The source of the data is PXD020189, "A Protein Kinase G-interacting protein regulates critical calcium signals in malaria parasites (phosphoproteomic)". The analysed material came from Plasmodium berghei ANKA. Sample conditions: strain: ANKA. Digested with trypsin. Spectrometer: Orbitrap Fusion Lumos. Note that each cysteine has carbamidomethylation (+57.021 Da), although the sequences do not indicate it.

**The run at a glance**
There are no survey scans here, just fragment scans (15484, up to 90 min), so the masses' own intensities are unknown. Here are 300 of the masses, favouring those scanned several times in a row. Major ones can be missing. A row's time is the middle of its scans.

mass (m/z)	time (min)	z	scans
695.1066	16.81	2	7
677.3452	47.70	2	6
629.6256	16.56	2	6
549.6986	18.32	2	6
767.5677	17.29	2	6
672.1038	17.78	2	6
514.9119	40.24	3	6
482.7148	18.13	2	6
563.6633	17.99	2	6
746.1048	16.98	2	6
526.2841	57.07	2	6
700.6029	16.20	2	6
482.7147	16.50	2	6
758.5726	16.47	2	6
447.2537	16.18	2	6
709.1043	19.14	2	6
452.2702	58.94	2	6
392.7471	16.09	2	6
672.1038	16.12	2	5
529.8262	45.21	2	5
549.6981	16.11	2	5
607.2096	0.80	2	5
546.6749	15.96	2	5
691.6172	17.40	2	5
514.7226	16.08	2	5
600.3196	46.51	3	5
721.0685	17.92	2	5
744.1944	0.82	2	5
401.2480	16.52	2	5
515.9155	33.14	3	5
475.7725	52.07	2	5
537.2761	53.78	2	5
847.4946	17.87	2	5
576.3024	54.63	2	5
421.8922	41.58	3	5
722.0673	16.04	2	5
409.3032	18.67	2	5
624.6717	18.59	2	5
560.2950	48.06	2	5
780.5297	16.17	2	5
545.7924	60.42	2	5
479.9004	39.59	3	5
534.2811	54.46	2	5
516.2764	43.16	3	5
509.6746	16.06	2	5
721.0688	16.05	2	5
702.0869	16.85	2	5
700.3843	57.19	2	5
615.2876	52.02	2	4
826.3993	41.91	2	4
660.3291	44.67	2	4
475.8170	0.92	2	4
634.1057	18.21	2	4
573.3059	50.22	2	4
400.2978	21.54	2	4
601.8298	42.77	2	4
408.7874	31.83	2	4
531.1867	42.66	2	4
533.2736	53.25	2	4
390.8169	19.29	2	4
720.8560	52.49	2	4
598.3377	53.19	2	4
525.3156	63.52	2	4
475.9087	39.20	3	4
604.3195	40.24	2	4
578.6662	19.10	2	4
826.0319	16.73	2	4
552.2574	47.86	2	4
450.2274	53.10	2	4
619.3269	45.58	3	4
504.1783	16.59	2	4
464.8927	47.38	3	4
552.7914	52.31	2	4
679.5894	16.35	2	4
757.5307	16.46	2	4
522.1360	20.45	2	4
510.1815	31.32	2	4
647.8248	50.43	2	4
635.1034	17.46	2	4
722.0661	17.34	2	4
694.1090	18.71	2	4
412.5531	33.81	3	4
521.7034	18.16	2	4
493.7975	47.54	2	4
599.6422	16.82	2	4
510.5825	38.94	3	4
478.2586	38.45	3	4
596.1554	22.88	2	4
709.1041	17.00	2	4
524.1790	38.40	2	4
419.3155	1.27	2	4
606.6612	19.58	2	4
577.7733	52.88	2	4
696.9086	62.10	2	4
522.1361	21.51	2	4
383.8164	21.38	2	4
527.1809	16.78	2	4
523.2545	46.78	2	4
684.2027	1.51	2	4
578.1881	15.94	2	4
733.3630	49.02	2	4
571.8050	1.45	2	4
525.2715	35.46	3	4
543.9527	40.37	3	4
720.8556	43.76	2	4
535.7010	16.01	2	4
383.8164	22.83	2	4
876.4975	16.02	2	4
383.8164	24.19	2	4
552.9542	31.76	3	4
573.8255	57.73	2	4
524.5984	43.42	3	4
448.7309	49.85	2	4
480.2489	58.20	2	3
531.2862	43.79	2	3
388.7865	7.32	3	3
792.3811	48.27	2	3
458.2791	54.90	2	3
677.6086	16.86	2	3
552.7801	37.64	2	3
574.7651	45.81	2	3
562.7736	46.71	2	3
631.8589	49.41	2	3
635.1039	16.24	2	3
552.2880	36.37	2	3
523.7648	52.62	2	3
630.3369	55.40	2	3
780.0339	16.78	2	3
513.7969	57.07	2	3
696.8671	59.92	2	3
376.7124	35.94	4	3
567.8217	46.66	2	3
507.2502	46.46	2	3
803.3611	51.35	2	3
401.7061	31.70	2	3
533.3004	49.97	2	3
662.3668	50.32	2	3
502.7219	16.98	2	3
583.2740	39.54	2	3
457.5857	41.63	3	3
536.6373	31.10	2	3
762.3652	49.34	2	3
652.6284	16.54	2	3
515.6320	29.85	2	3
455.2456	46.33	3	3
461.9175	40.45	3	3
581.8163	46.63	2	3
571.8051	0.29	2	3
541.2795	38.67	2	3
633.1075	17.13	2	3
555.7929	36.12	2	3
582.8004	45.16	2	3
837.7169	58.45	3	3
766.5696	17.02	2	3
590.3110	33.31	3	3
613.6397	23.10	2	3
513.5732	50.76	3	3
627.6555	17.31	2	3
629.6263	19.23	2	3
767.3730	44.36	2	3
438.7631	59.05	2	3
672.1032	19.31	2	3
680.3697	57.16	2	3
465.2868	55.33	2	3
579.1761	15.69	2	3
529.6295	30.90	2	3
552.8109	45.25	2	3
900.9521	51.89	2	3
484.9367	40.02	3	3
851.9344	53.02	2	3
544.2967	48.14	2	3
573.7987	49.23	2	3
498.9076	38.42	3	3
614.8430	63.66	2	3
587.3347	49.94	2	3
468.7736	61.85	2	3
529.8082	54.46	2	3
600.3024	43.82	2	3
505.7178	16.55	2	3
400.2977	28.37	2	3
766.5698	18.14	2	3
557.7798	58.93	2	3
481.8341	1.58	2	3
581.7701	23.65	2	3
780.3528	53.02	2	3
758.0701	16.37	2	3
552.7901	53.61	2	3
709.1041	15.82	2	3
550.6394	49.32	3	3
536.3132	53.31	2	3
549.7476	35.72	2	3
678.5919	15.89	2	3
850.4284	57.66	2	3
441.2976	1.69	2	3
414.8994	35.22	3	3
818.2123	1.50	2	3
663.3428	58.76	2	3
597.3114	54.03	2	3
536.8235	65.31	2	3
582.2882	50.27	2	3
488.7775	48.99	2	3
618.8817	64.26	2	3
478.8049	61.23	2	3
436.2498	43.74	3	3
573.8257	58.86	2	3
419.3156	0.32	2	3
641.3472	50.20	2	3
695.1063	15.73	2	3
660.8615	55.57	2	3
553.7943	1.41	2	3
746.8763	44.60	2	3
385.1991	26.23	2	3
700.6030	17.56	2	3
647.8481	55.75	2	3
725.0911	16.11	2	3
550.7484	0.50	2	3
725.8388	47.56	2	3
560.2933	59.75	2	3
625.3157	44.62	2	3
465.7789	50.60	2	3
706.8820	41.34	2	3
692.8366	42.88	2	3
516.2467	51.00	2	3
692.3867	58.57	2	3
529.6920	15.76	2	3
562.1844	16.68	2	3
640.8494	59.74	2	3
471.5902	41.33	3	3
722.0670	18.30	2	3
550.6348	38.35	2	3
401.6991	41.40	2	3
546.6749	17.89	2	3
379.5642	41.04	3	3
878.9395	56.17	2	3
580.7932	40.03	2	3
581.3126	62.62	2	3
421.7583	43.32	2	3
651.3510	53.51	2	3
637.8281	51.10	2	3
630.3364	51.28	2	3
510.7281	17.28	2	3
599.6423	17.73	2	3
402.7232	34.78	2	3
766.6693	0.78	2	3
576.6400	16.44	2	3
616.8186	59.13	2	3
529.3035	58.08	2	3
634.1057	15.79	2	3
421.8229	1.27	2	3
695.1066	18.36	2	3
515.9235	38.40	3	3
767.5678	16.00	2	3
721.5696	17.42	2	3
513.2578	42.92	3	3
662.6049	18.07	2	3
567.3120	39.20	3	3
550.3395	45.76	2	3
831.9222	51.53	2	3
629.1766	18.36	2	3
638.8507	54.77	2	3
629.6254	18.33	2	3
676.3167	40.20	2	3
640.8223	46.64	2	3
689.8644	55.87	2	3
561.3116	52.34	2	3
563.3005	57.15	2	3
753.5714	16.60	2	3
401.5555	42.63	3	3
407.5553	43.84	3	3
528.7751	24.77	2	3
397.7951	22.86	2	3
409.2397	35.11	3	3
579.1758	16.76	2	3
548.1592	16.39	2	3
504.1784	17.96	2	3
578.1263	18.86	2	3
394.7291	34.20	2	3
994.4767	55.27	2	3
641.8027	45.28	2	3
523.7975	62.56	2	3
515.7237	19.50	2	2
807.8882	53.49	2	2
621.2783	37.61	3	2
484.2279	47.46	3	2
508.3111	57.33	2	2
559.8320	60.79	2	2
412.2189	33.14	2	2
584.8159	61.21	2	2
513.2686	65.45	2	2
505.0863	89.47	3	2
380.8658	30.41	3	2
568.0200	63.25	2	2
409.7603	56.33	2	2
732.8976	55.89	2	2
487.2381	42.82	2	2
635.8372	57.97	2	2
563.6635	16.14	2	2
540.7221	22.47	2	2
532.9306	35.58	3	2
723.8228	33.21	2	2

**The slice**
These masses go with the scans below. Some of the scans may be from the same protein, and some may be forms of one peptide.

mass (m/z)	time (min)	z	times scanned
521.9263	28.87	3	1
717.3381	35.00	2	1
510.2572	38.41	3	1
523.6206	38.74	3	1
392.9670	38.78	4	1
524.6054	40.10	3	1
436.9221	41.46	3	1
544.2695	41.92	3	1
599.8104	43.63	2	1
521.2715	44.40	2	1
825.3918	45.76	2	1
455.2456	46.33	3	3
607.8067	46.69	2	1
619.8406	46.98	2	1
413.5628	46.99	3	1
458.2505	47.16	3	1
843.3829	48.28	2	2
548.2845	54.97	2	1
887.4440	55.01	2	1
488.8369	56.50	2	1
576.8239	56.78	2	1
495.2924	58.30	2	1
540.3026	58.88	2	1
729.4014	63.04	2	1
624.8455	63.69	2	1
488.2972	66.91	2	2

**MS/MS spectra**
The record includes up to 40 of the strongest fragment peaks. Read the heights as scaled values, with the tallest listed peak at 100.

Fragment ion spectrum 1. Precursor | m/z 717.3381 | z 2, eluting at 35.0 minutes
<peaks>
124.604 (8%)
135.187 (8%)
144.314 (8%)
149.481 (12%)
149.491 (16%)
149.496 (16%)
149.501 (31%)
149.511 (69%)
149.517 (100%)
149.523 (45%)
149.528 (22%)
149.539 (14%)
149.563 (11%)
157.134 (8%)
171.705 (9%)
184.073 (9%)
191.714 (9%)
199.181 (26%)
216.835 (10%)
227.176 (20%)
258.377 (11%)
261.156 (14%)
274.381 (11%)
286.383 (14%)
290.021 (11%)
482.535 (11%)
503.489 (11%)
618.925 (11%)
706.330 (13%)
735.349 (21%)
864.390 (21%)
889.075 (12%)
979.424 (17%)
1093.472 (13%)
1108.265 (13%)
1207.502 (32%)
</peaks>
First choice: LLNNDESNCINK
How sure: 0.99
Protein: WD repeat-containing protein, putative (PBANKA_1428300, A0A509B079)
Matched peaks:
261.156  y2+
735.349  y6+
864.390  y7+
979.424  y8+
1093.472  y9+
1207.502  y10+
227.176  b2+
199.181  a2+

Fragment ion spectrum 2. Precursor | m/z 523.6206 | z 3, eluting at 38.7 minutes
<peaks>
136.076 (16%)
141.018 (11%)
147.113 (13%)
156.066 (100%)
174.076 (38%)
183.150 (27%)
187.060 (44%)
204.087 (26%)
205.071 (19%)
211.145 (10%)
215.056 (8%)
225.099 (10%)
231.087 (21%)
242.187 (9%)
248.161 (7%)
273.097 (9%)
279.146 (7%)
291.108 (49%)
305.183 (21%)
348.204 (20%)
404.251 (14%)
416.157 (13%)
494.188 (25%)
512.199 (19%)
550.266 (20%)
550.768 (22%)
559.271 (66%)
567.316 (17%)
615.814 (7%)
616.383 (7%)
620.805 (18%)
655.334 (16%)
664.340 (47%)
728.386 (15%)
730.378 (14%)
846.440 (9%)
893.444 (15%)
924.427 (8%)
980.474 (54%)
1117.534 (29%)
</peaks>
First choice: IKPIHSYYYVGTK
How sure: 0.99
Protein: WD repeat-containing protein, putative (PBANKA_1428300, A0A509B079)
Matched peaks:
147.113  y1+
248.161  y2+
305.183  y3+
404.251  y4+
567.316  y5+
730.378  y6+
893.444  y7+
980.474  y8+
1117.534  y9+
559.271  y9++
615.814  y10++
664.340  y11++
728.386  y12++
242.187  b2+
550.266  y9-H2O++
655.334  y11-H2O++
183.150  PI-CO internal
211.145  PI internal
225.099  HS internal
348.204  PIH internal
136.076  Imm-Y
550.768  y9-H2O++ isotope

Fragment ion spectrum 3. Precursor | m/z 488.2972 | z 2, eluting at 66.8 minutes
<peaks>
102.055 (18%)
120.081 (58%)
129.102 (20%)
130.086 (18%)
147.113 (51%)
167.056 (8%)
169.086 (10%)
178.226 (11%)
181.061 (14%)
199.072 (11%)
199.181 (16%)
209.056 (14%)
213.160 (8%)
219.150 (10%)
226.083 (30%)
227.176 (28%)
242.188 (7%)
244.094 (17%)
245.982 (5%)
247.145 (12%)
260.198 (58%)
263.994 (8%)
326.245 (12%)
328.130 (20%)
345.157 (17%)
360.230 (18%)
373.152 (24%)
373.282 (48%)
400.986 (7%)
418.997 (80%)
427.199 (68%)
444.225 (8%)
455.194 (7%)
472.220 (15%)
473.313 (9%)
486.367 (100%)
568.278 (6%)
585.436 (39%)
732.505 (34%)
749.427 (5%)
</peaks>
First choice: ENFVLLLK
How sure: 0.99
Protein: WD repeat-containing protein, putative (PBANKA_1428300, A0A509B079)
Matched peaks:
147.113  y1+
260.198  y2+
373.282  y3+
486.367  y4+
585.436  y5+
732.505  y6+
244.094  b2+
129.102  y1-H2O+
130.086  y1-NH3+
242.188  y2-H2O+
226.083  b2-H2O+
373.152  b3-H2O+
472.220  b4-H2O+
102.055  a1+
199.181  LL-CO internal
213.160  VL internal
219.150  FV-CO internal
227.176  LL internal
247.145  FV internal
326.245  VLL internal
360.230  FVL internal
473.313  FVLL internal
120.081  Imm-F

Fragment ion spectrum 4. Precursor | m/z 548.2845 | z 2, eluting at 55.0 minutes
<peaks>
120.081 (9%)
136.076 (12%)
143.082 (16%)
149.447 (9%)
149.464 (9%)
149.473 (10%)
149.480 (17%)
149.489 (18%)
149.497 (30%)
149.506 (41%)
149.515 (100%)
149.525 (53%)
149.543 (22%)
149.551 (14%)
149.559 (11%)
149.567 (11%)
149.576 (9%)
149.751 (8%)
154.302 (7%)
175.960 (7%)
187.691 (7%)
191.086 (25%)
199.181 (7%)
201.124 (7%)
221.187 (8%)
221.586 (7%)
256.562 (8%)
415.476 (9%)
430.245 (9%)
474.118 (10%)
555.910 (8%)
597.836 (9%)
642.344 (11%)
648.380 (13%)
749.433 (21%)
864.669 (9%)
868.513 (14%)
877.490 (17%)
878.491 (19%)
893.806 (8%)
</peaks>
First choice: SMQTLNVFR
How sure: 0.90
Protein: WD repeat-containing protein, putative (PBANKA_1428300, A0A509B079)
Matched peaks:
648.380  y5+
749.433  y6+
877.490  y7+
430.245  y7-H2O++
191.086  a2+
120.081  Imm-F

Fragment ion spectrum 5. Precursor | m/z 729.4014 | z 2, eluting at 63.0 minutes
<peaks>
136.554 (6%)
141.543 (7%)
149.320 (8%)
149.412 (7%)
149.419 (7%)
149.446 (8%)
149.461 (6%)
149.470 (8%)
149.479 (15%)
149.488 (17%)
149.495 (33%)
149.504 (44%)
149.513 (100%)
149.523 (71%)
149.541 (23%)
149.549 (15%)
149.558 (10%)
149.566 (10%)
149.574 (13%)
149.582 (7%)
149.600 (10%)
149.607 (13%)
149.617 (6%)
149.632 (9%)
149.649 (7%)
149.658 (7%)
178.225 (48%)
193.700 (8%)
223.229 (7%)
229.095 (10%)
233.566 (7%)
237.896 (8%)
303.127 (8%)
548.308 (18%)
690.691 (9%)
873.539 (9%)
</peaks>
First choice: NNNELLLVSLSNK
How sure: 0.55
Protein: Ubiquitin specific protease, putative (PBANKA_0416800, A0A509AHY2), if the peptide is right
Matched peaks:
548.308  y5+
873.539  y8+
229.095  b2+

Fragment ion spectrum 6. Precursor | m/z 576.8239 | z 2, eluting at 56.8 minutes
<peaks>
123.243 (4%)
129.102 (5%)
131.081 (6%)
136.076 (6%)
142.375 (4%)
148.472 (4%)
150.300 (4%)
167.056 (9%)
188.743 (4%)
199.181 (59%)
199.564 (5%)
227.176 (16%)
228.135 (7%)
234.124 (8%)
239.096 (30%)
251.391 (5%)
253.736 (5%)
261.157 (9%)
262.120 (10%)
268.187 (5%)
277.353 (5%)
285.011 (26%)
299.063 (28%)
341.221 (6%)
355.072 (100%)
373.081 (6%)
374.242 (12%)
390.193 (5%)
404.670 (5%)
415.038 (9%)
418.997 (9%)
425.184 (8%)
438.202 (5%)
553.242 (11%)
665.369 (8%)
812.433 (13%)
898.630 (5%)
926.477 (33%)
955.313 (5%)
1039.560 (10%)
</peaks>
First choice: IINFYQINK
How sure: 0.99
Protein: WD repeat-containing protein, putative (PBANKA_1428300, A0A509B079)
Matched peaks:
261.157  y2+
374.242  y3+
665.369  y5+
812.433  y6+
926.477  y7+
1039.560  y8+
227.176  b2+
341.221  b3+
129.102  y1-H2O+
199.181  a2+
425.184  NFY internal
553.242  NFYQ internal
136.076  Imm-Y

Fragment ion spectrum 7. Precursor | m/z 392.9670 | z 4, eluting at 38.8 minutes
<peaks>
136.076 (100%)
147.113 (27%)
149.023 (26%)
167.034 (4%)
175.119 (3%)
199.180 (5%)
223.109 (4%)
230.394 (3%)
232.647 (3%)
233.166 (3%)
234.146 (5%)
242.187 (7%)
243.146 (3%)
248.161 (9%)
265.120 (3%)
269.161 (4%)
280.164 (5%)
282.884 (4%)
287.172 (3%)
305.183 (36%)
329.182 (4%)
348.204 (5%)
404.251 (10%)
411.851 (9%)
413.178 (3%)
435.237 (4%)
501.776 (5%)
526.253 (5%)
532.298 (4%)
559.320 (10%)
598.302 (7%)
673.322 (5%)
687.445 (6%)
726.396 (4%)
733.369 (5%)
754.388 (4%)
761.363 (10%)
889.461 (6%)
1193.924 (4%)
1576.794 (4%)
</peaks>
The same neutral mass as scan 2, at another charge and at about the same time. Shared peaks include scan 2's b2+, y1+, y2+, y3+ and y4+.
First choice: IKPIHSYYYVGTK
How sure: 0.99
Protein: WD repeat-containing protein, putative (PBANKA_1428300, A0A509B079)
Matched peaks:
147.113  y1+
248.161  y2+
305.183  y3+
404.251  y4+
242.187  b2+
501.776  b8++
287.172  y3-H2O+
348.204  PIH internal
435.237  PIHS internal
598.302  PIHSY internal
761.363  PIHSYY internal
136.076  Imm-Y

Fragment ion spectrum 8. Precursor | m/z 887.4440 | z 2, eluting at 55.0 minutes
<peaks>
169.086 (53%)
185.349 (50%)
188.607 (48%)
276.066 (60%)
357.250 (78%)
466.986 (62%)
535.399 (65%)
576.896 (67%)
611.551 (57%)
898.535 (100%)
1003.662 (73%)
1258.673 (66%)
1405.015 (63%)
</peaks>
First choice: CDTSNANINTIVNPIK
How sure: 0.60
Protein: WD repeat-containing protein, putative (PBANKA_1428300, A0A509B079), if the peptide is right
Matched peaks:
357.250  y3+
898.535  y8+
276.066  b2+

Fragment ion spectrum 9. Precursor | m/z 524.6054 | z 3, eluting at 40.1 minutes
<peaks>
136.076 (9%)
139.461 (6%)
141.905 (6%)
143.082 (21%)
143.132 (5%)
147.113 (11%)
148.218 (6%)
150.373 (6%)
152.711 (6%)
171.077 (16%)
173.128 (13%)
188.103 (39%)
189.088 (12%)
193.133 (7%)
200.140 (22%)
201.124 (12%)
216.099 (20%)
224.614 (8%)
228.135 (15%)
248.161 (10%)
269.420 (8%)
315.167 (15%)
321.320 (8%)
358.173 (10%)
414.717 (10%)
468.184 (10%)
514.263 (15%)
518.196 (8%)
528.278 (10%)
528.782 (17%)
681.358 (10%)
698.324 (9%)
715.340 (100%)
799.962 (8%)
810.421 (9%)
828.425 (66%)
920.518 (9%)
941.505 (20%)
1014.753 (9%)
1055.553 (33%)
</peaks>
First choice: NTTSINIISNHETK
How sure: 0.99
Protein: WD repeat-containing protein, putative (PBANKA_1428300, A0A509B079)
Matched peaks:
147.113  y1+
248.161  y2+
514.263  y4+
715.340  y6+
358.173  y6++
828.425  y7+
414.717  y7++
941.505  y8+
1055.553  y9+
528.278  y9++
216.099  b2+
810.421  y7-H2O+
188.103  a2+
171.077  TS-H2O internal
173.128  SI-CO internal
189.088  TS internal
200.140  IN-CO internal
201.124  SI internal
228.135  IN internal
315.167  SIN internal
468.184  SNHE internal

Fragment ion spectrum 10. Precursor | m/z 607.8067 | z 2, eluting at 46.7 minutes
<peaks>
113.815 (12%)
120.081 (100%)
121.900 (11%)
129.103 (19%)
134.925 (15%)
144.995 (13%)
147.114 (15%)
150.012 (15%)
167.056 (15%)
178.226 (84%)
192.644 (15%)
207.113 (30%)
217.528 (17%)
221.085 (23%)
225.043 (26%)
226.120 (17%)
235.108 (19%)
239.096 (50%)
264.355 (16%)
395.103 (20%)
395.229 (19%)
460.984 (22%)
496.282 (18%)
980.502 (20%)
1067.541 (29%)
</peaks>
First choice: FSNEQITTFK
How sure: 0.99
Protein: WD repeat-containing protein, putative (PBANKA_1428300, A0A509B079)
Matched peaks:
147.114  y1+
395.229  y3+
496.282  y4+
980.502  y8+
1067.541  y9+
235.108  b2+
129.103  y1-H2O+
207.113  a2+
120.081  Imm-F

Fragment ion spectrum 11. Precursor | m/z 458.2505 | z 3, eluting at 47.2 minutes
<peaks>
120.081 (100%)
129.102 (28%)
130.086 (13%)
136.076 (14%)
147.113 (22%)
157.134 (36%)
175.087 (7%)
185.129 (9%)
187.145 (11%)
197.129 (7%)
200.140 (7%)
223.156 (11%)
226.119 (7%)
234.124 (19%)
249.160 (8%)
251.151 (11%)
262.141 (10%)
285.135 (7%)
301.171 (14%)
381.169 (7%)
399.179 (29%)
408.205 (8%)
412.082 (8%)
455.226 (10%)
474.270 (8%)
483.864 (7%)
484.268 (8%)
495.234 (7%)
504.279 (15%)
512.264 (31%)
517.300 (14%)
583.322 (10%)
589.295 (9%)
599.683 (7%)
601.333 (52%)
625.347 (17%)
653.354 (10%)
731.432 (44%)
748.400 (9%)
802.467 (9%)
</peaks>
First choice: NFHIIFPNKDK
How sure: 0.99
Protein: MORN repeat protein, putative (PBANKA_1110800, A0A509ALT4)
Matched peaks:
147.113  y1+
262.141  y2+
504.279  y4+
601.333  y5+
301.171  y5++
748.400  y6+
399.179  b3+
512.264  b4+
625.347  b5+
129.102  y1-H2O+
130.086  y1-NH3+
583.322  y5-H2O+
381.169  b3-H2O+
495.234  b4-NH3+
234.124  a2+
484.268  a4+
223.156  HI-CO internal
251.151  HI internal
285.135  FH internal
455.226  PNKD internal
120.081  Imm-F

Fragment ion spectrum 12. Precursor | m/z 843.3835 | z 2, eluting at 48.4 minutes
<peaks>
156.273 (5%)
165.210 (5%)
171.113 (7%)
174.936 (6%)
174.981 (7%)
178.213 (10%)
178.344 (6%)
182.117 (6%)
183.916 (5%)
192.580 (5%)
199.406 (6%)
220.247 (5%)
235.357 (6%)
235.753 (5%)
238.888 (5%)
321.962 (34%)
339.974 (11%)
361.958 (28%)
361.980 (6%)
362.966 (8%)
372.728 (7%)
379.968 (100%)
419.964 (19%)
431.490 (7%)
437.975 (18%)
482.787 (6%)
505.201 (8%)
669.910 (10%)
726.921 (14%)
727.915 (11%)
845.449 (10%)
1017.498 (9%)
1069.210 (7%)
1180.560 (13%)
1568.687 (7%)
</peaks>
First choice: IM(ox)DEYGDSLNINER at M+1
How sure: 0.60
Protein: WD repeat-containing protein, putative (PBANKA_1428300, A0A509B079), if the peptide is right
Matched peaks:
845.449  y7+
1017.498  y9+
1180.560  y10+
505.201  b4+

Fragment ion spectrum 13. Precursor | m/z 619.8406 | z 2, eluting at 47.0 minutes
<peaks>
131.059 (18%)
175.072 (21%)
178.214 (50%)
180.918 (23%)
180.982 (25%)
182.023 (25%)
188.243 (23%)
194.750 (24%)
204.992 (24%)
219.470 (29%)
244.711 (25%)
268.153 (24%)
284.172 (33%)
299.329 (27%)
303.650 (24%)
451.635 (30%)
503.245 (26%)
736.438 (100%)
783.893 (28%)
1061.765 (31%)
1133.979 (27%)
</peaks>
First choice: SSTNIPELLHK
How sure: 0.90
Protein: WD repeat-containing protein, putative (PBANKA_1428300, A0A509B079)
Matched peaks:
284.172  y2+
736.438  y6+
175.072  b2+
503.245  b5+

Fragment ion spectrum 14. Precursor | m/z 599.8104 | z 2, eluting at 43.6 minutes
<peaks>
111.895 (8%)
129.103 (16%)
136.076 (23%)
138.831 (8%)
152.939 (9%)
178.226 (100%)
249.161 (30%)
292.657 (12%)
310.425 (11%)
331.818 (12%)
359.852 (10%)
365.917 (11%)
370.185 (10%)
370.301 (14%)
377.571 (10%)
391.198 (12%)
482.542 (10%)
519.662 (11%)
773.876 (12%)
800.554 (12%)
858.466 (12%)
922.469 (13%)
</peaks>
First choice: LYNLNTSVM(ox)K
How sure: 0.60
Protein: WD repeat-containing protein, putative (PBANKA_1428300, A0A509B079), if the peptide is right
Matched peaks:
922.469  y8+
391.198  b3+
129.103  y1-H2O+
858.466  y8-CH4SO+
249.161  a2+
136.076  Imm-Y

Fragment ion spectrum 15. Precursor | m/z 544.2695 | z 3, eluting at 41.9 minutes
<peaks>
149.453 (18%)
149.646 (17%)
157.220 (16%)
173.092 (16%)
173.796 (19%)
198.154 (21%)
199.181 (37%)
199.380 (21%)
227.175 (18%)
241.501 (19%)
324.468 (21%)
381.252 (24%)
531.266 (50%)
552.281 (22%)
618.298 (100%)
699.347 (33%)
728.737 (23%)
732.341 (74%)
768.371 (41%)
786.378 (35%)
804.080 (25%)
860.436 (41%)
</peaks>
First choice: TAIHEFSLNSGNQGR
How sure: 0.99
Protein: Ubiquitin specific protease, putative (PBANKA_0416800, A0A509AHY2)
Matched peaks:
531.266  y5+
618.298  y6+
732.341  y7+
173.092  b2+
552.281  b5+
699.347  b6+
786.378  b7+
768.371  b7-H2O+

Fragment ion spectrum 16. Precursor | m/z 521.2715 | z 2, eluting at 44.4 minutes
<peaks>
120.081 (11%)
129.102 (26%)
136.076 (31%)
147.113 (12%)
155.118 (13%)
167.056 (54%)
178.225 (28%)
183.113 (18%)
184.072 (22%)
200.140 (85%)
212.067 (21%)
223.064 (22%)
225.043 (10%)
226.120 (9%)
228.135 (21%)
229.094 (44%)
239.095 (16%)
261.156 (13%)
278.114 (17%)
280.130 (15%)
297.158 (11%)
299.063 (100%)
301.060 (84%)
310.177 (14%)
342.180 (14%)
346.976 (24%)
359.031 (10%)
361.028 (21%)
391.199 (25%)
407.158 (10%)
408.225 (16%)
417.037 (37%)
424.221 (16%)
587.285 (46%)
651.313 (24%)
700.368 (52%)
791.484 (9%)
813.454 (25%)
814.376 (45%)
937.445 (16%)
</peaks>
First choice: NNILYNYK
How sure: 0.99
Protein: WD repeat-containing protein, putative (PBANKA_1428300, A0A509B079)
Matched peaks:
147.113  y1+
310.177  y2+
424.221  y3+
587.285  y4+
700.368  y5+
813.454  y6+
229.094  b2+
342.180  b3+
129.102  y1-H2O+
212.067  b2-NH3+
391.199  LYN internal
136.076  Imm-Y

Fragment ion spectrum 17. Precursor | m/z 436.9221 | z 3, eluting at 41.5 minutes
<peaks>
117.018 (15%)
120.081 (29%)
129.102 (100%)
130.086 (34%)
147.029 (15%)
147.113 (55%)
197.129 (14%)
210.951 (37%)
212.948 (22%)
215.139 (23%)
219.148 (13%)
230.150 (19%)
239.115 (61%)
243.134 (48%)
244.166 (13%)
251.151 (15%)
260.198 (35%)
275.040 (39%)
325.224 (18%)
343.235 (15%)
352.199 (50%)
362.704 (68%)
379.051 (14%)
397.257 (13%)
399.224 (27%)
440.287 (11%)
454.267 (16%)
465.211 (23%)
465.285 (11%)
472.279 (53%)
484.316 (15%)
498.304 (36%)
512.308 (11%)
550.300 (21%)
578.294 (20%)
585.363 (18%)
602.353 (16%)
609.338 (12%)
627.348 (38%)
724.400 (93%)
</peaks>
First choice: TKLEIPETHLK
How sure: 0.99
Protein: Ubiquitin specific protease, putative (PBANKA_0416800, A0A509AHY2)
Matched peaks:
147.113  y1+
260.198  y2+
397.257  y3+
498.304  y4+
627.348  y5+
724.400  y6+
362.704  y6++
230.150  b2+
343.235  b3+
472.279  b4+
585.363  b5+
129.102  y1-H2O+
130.086  y1-NH3+
609.338  y5-H2O+
325.224  b3-H2O+
454.267  b4-H2O+
215.139  LE-CO internal
239.115  TH internal
243.134  LE internal
251.151  HL internal
352.199  THL internal
465.211  PETH internal
484.316  KLEI internal
578.294  PETHL internal

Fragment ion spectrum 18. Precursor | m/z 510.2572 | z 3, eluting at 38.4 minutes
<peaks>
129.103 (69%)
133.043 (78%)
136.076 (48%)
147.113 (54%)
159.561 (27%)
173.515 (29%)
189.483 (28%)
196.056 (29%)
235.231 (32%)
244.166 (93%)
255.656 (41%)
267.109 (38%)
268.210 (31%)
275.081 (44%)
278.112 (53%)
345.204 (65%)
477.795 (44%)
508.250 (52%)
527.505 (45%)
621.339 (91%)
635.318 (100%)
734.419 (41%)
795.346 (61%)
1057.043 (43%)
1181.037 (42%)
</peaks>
First choice: ILHEQLCNYNPK
How sure: 0.90
Protein: MORN repeat protein, putative (PBANKA_1110800, A0A509ALT4)
Matched peaks:
147.113  y1+
244.166  y2+
635.318  y5+
795.346  y6+
621.339  b5+
734.419  b6+
129.103  y1-H2O+
508.250  LHEQ internal
133.043  Imm-C(cam)
136.076  Imm-Y

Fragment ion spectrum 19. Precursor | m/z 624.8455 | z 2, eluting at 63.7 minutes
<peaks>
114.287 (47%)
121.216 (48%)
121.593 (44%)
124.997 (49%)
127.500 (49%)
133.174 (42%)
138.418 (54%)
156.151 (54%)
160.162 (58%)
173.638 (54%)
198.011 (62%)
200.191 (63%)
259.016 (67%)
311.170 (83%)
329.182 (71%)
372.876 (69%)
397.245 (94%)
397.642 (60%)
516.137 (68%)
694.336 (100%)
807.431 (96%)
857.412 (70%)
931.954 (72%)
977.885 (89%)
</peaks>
First choice: INTLIADDVFK
How sure: 0.90
Protein: WD repeat-containing protein, putative (PBANKA_1428300, A0A509B079)
Matched peaks:
694.336  y6+
807.431  y7+
329.182  b3+
311.170  b3-H2O+

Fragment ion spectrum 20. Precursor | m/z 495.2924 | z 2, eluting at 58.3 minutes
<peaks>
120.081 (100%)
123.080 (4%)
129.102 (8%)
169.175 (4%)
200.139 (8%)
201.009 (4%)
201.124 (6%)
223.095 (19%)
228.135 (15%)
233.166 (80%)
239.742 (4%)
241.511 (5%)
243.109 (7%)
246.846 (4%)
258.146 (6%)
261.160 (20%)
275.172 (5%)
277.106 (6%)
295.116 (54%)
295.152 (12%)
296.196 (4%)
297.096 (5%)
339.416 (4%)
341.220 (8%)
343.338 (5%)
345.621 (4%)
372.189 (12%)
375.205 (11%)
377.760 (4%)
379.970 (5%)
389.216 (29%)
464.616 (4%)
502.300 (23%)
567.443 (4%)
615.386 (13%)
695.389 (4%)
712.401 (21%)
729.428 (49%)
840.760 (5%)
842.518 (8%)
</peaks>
First choice: FLNLLNQK
How sure: 0.99
Protein: Ubiquitin specific protease, putative (PBANKA_0416800, A0A509AHY2)
Matched peaks:
275.172  y2+
389.216  y3+
502.300  y4+
615.386  y5+
729.428  y6+
842.518  y7+
261.160  b2+
375.205  b3+
129.102  y1-H2O+
258.146  y2-NH3+
372.189  y3-NH3+
712.401  y6-NH3+
233.166  a2+
200.139  LN-CO internal
228.135  LN internal
243.109  NQ internal
341.220  LNL internal
120.081  Imm-F

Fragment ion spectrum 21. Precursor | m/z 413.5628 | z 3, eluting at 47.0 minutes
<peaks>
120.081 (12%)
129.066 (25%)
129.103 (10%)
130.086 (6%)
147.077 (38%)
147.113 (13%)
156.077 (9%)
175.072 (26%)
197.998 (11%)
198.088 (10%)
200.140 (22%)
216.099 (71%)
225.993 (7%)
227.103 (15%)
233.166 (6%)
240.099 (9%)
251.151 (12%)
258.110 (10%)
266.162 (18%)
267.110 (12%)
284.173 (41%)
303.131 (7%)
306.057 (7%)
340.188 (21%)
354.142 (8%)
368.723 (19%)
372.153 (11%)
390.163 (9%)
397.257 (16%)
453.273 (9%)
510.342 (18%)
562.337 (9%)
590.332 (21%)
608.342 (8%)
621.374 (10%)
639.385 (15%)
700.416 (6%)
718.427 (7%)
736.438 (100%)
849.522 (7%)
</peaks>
Same neutral mass as scan 13, in a different charge state and at about the same time. The peaks in common include that scan's b2+, y2+ and y6+.
First choice: SSTNIPELLHK
How sure: 0.99
Protein: WD repeat-containing protein, putative (PBANKA_1428300, A0A509B079)
Matched peaks:
147.113  y1+
284.173  y2+
397.257  y3+
510.342  y4+
639.385  y5+
736.438  y6+
368.723  y6++
849.522  y7+
175.072  b2+
390.163  b4+
129.103  y1-H2O+
130.086  y1-NH3+
266.162  y2-H2O+
621.374  y5-H2O+
718.427  y6-H2O+
258.110  b3-H2O+
372.153  b4-H2O+
147.077  a2+
198.088  TN-H2O internal
216.099  TN internal
227.103  PE internal
251.151  LH internal
303.131  STN internal
340.188  IPE internal
453.273  IPEL internal
590.332  PELLH internal

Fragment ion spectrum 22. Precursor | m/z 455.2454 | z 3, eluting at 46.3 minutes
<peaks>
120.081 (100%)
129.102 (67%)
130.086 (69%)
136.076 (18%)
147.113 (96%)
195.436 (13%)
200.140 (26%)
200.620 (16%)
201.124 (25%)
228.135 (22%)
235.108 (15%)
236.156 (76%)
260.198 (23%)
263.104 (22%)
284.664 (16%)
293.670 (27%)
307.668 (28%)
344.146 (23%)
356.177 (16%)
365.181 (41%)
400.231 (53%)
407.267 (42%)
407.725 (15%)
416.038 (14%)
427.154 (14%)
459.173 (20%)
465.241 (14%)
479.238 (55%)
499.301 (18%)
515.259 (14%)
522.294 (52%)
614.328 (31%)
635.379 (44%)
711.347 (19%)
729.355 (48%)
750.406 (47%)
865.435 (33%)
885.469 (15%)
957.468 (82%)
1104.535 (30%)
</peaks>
First choice: RKDVDDLDFIK
How sure: 0.99
Protein: WD repeat-containing protein, putative (PBANKA_1428300, A0A509B079)
Matched peaks:
147.113  y1+
260.198  y2+
407.267  y3+
522.294  y4+
635.379  y5+
750.406  y6+
865.435  y7+
400.231  b3+
200.620  b3++
499.301  b4+
614.328  b5+
307.668  b5++
729.355  b6+
365.181  b6++
957.468  b8+
479.238  b8++
1104.535  b9+
129.102  y1-H2O+
130.086  y1-NH3+
711.347  b6-H2O+
356.177  b6-H2O++
235.108  DF-CO internal
263.104  DF internal
344.146  DDL internal
459.173  DDLD internal
120.081  Imm-F

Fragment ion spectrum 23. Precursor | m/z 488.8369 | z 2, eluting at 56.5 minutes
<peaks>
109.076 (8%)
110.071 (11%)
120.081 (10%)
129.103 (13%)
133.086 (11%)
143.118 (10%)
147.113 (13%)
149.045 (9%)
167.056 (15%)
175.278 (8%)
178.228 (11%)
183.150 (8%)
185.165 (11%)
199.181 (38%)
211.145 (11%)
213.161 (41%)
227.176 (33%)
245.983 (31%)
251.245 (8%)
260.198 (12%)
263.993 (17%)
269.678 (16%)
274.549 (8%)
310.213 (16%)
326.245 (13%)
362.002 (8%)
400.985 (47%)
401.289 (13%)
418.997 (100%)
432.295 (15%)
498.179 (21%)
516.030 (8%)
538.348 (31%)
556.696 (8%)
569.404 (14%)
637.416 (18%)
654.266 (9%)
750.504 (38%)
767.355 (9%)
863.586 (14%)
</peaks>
First choice: ILIVHLIR
How sure: 0.90
Protein: Ubiquitin specific protease, putative (PBANKA_0416800, A0A509AHY2)
Matched peaks:
401.289  y3+
538.348  y4+
269.678  y4++
637.416  y5+
750.504  y6+
863.586  y7+
432.295  y7++
227.176  b2+
199.181  a2+
326.245  LIV internal
110.071  Imm-H
Likely interfering peptide: HCAEVGLEPLVLK, 3+, precursor 488.93. Ions: y1+ 147.113, y2+ 260.198, b4+ 498.179, y5+ 569.404, b6+ 654.266, b7+ 767.355

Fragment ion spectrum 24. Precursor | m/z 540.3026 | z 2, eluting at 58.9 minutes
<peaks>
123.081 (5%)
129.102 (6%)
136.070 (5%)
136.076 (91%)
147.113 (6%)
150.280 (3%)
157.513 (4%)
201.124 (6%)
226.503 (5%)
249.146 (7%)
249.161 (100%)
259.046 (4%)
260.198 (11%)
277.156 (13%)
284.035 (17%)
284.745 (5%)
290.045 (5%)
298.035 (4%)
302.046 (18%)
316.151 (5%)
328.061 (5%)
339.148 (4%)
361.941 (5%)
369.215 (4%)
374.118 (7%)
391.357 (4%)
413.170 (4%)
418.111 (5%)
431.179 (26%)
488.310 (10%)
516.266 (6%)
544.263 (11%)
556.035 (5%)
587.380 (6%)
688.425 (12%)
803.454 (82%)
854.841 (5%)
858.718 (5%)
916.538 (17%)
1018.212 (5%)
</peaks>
First choice: YIDTVDILK
How sure: 0.99
Protein: WD repeat-containing protein, putative (PBANKA_1428300, A0A509B079)
Matched peaks:
147.113  y1+
260.198  y2+
488.310  y4+
587.380  y5+
688.425  y6+
803.454  y7+
916.538  y8+
277.156  b2+
129.102  y1-H2O+
249.161  a2+
201.124  TV internal
316.151  DTV internal
431.179  DTVD internal
136.076  Imm-Y

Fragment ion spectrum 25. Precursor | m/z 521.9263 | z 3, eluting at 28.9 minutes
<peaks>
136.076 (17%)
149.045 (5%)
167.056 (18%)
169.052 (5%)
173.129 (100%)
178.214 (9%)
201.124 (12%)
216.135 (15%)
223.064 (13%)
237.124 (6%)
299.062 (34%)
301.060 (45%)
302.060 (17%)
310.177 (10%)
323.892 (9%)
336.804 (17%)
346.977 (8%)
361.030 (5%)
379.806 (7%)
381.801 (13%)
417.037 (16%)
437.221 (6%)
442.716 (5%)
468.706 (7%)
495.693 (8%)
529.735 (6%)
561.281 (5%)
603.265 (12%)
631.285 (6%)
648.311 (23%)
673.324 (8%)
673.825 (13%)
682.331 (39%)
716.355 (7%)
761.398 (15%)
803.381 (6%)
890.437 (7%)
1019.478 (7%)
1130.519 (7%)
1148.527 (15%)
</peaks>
First choice: SISKEEELSNHYK
How sure: 0.99
Protein: WD repeat-containing protein, putative (PBANKA_1428300, A0A509B079)
Matched peaks:
310.177  y2+
561.281  y4+
648.311  y5+
761.398  y6+
890.437  y7+
1019.478  y8+
1148.527  y9+
682.331  y11++
201.124  b2+
803.381  b7+
631.285  y5-NH3+
1130.519  y9-H2O+
673.324  y11-H2O++
173.129  a2+
216.135  SK internal
136.076  Imm-Y
673.825  y11-H2O++ isotope

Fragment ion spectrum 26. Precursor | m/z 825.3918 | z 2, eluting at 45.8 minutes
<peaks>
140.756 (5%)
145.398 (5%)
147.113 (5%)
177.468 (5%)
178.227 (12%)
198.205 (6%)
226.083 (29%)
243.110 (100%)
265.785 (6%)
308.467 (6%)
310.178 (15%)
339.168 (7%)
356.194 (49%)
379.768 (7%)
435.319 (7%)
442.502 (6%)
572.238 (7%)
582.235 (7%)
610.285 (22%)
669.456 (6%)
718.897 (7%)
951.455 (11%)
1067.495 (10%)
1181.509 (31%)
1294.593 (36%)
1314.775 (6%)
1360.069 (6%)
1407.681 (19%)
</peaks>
First choice: NQIIDDNNINADYK
How sure: 0.99
Protein: WD repeat-containing protein, putative (PBANKA_1428300, A0A509B079)
Matched peaks:
147.113  y1+
310.178  y2+
610.285  y5+
951.455  y8+
1181.509  y10+
1294.593  y11+
1407.681  y12+
243.110  b2+
356.194  b3+
226.083  b2-NH3+
339.168  b3-NH3+

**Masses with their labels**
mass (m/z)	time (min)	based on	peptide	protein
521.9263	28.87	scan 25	SISKEEELSNHYK	WD repeat-containing protein, putative (A0A509B079)
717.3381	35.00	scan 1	LLNNDESNCINK	WD repeat-containing protein, putative (A0A509B079)
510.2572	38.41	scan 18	ILHEQLCNYNPK	MORN repeat protein, putative (A0A509ALT4)
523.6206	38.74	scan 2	IKPIHSYYYVGTK	WD repeat-containing protein, putative (A0A509B079)
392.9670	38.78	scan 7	IKPIHSYYYVGTK	WD repeat-containing protein, putative (A0A509B079)
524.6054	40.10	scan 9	NTTSINIISNHETK	WD repeat-containing protein, putative (A0A509B079)
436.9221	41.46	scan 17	TKLEIPETHLK	Ubiquitin specific protease, putative (A0A509AHY2)
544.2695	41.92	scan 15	TAIHEFSLNSGNQGR	Ubiquitin specific protease, putative (A0A509AHY2)
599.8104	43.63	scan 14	LYNLNTSVM(ox)K (uncertain)	WD repeat-containing protein, putative (A0A509B079), if the peptide is right
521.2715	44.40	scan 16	NNILYNYK	WD repeat-containing protein, putative (A0A509B079)
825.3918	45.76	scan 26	NQIIDDNNINADYK	WD repeat-containing protein, putative (A0A509B079)
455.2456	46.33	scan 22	RKDVDDLDFIK	WD repeat-containing protein, putative (A0A509B079)
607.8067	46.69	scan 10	FSNEQITTFK	WD repeat-containing protein, putative (A0A509B079)
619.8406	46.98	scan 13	SSTNIPELLHK	WD repeat-containing protein, putative (A0A509B079)
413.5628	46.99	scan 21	SSTNIPELLHK	WD repeat-containing protein, putative (A0A509B079)
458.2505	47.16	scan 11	NFHIIFPNKDK	MORN repeat protein, putative (A0A509ALT4)
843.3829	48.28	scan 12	IM(ox)DEYGDSLNINER at M+1 (uncertain)	WD repeat-containing protein, putative (A0A509B079), if the peptide is right
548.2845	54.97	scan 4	SMQTLNVFR	WD repeat-containing protein, putative (A0A509B079)
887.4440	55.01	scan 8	CDTSNANINTIVNPIK (uncertain)	WD repeat-containing protein, putative (A0A509B079), if the peptide is right
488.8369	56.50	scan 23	ILIVHLIR	Ubiquitin specific protease, putative (A0A509AHY2)
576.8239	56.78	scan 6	IINFYQINK	WD repeat-containing protein, putative (A0A509B079)
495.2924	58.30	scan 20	FLNLLNQK	Ubiquitin specific protease, putative (A0A509AHY2)
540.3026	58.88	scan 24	YIDTVDILK	WD repeat-containing protein, putative (A0A509B079)
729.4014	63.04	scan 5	NNNELLLVSLSNK (uncertain)	Ubiquitin specific protease, putative (A0A509AHY2), if the peptide is right
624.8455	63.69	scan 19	INTLIADDVFK	WD repeat-containing protein, putative (A0A509B079)
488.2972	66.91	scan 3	ENFVLLLK	WD repeat-containing protein, putative (A0A509B079)

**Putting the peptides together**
- Scans 1, 2, 3, 4, 6, 7, 9, 10, 13, 16, 19, 21, 22, 24, 25 and 26: 14 peptides of WD repeat-containing protein, putative (PBANKA_1428300, A0A509B079). These scans cover residues 172-192, 223-233, 390-397, 468-485, 547-560, 612-622, 626-639, 717-724, 1003-1026, 1037-1049 and 1103-1112 of its 1224 residues. Scans 8, 12 and 14 may belong here too.
- Scans 11 and 18: 2 peptides of MORN repeat protein, putative (PBANKA_1110800, A0A509ALT4). These scans cover residues 1011-1021 and 1316-1327 of its 1361 residues.
- Scans 15, 17, 20 and 23: 4 peptides of Ubiquitin specific protease, putative (PBANKA_0416800, A0A509AHY2). These scans cover residues 153-163, 615-629, 1139-1146 and 1278-1285 of its 1386 residues. Scan 5 may belong here too.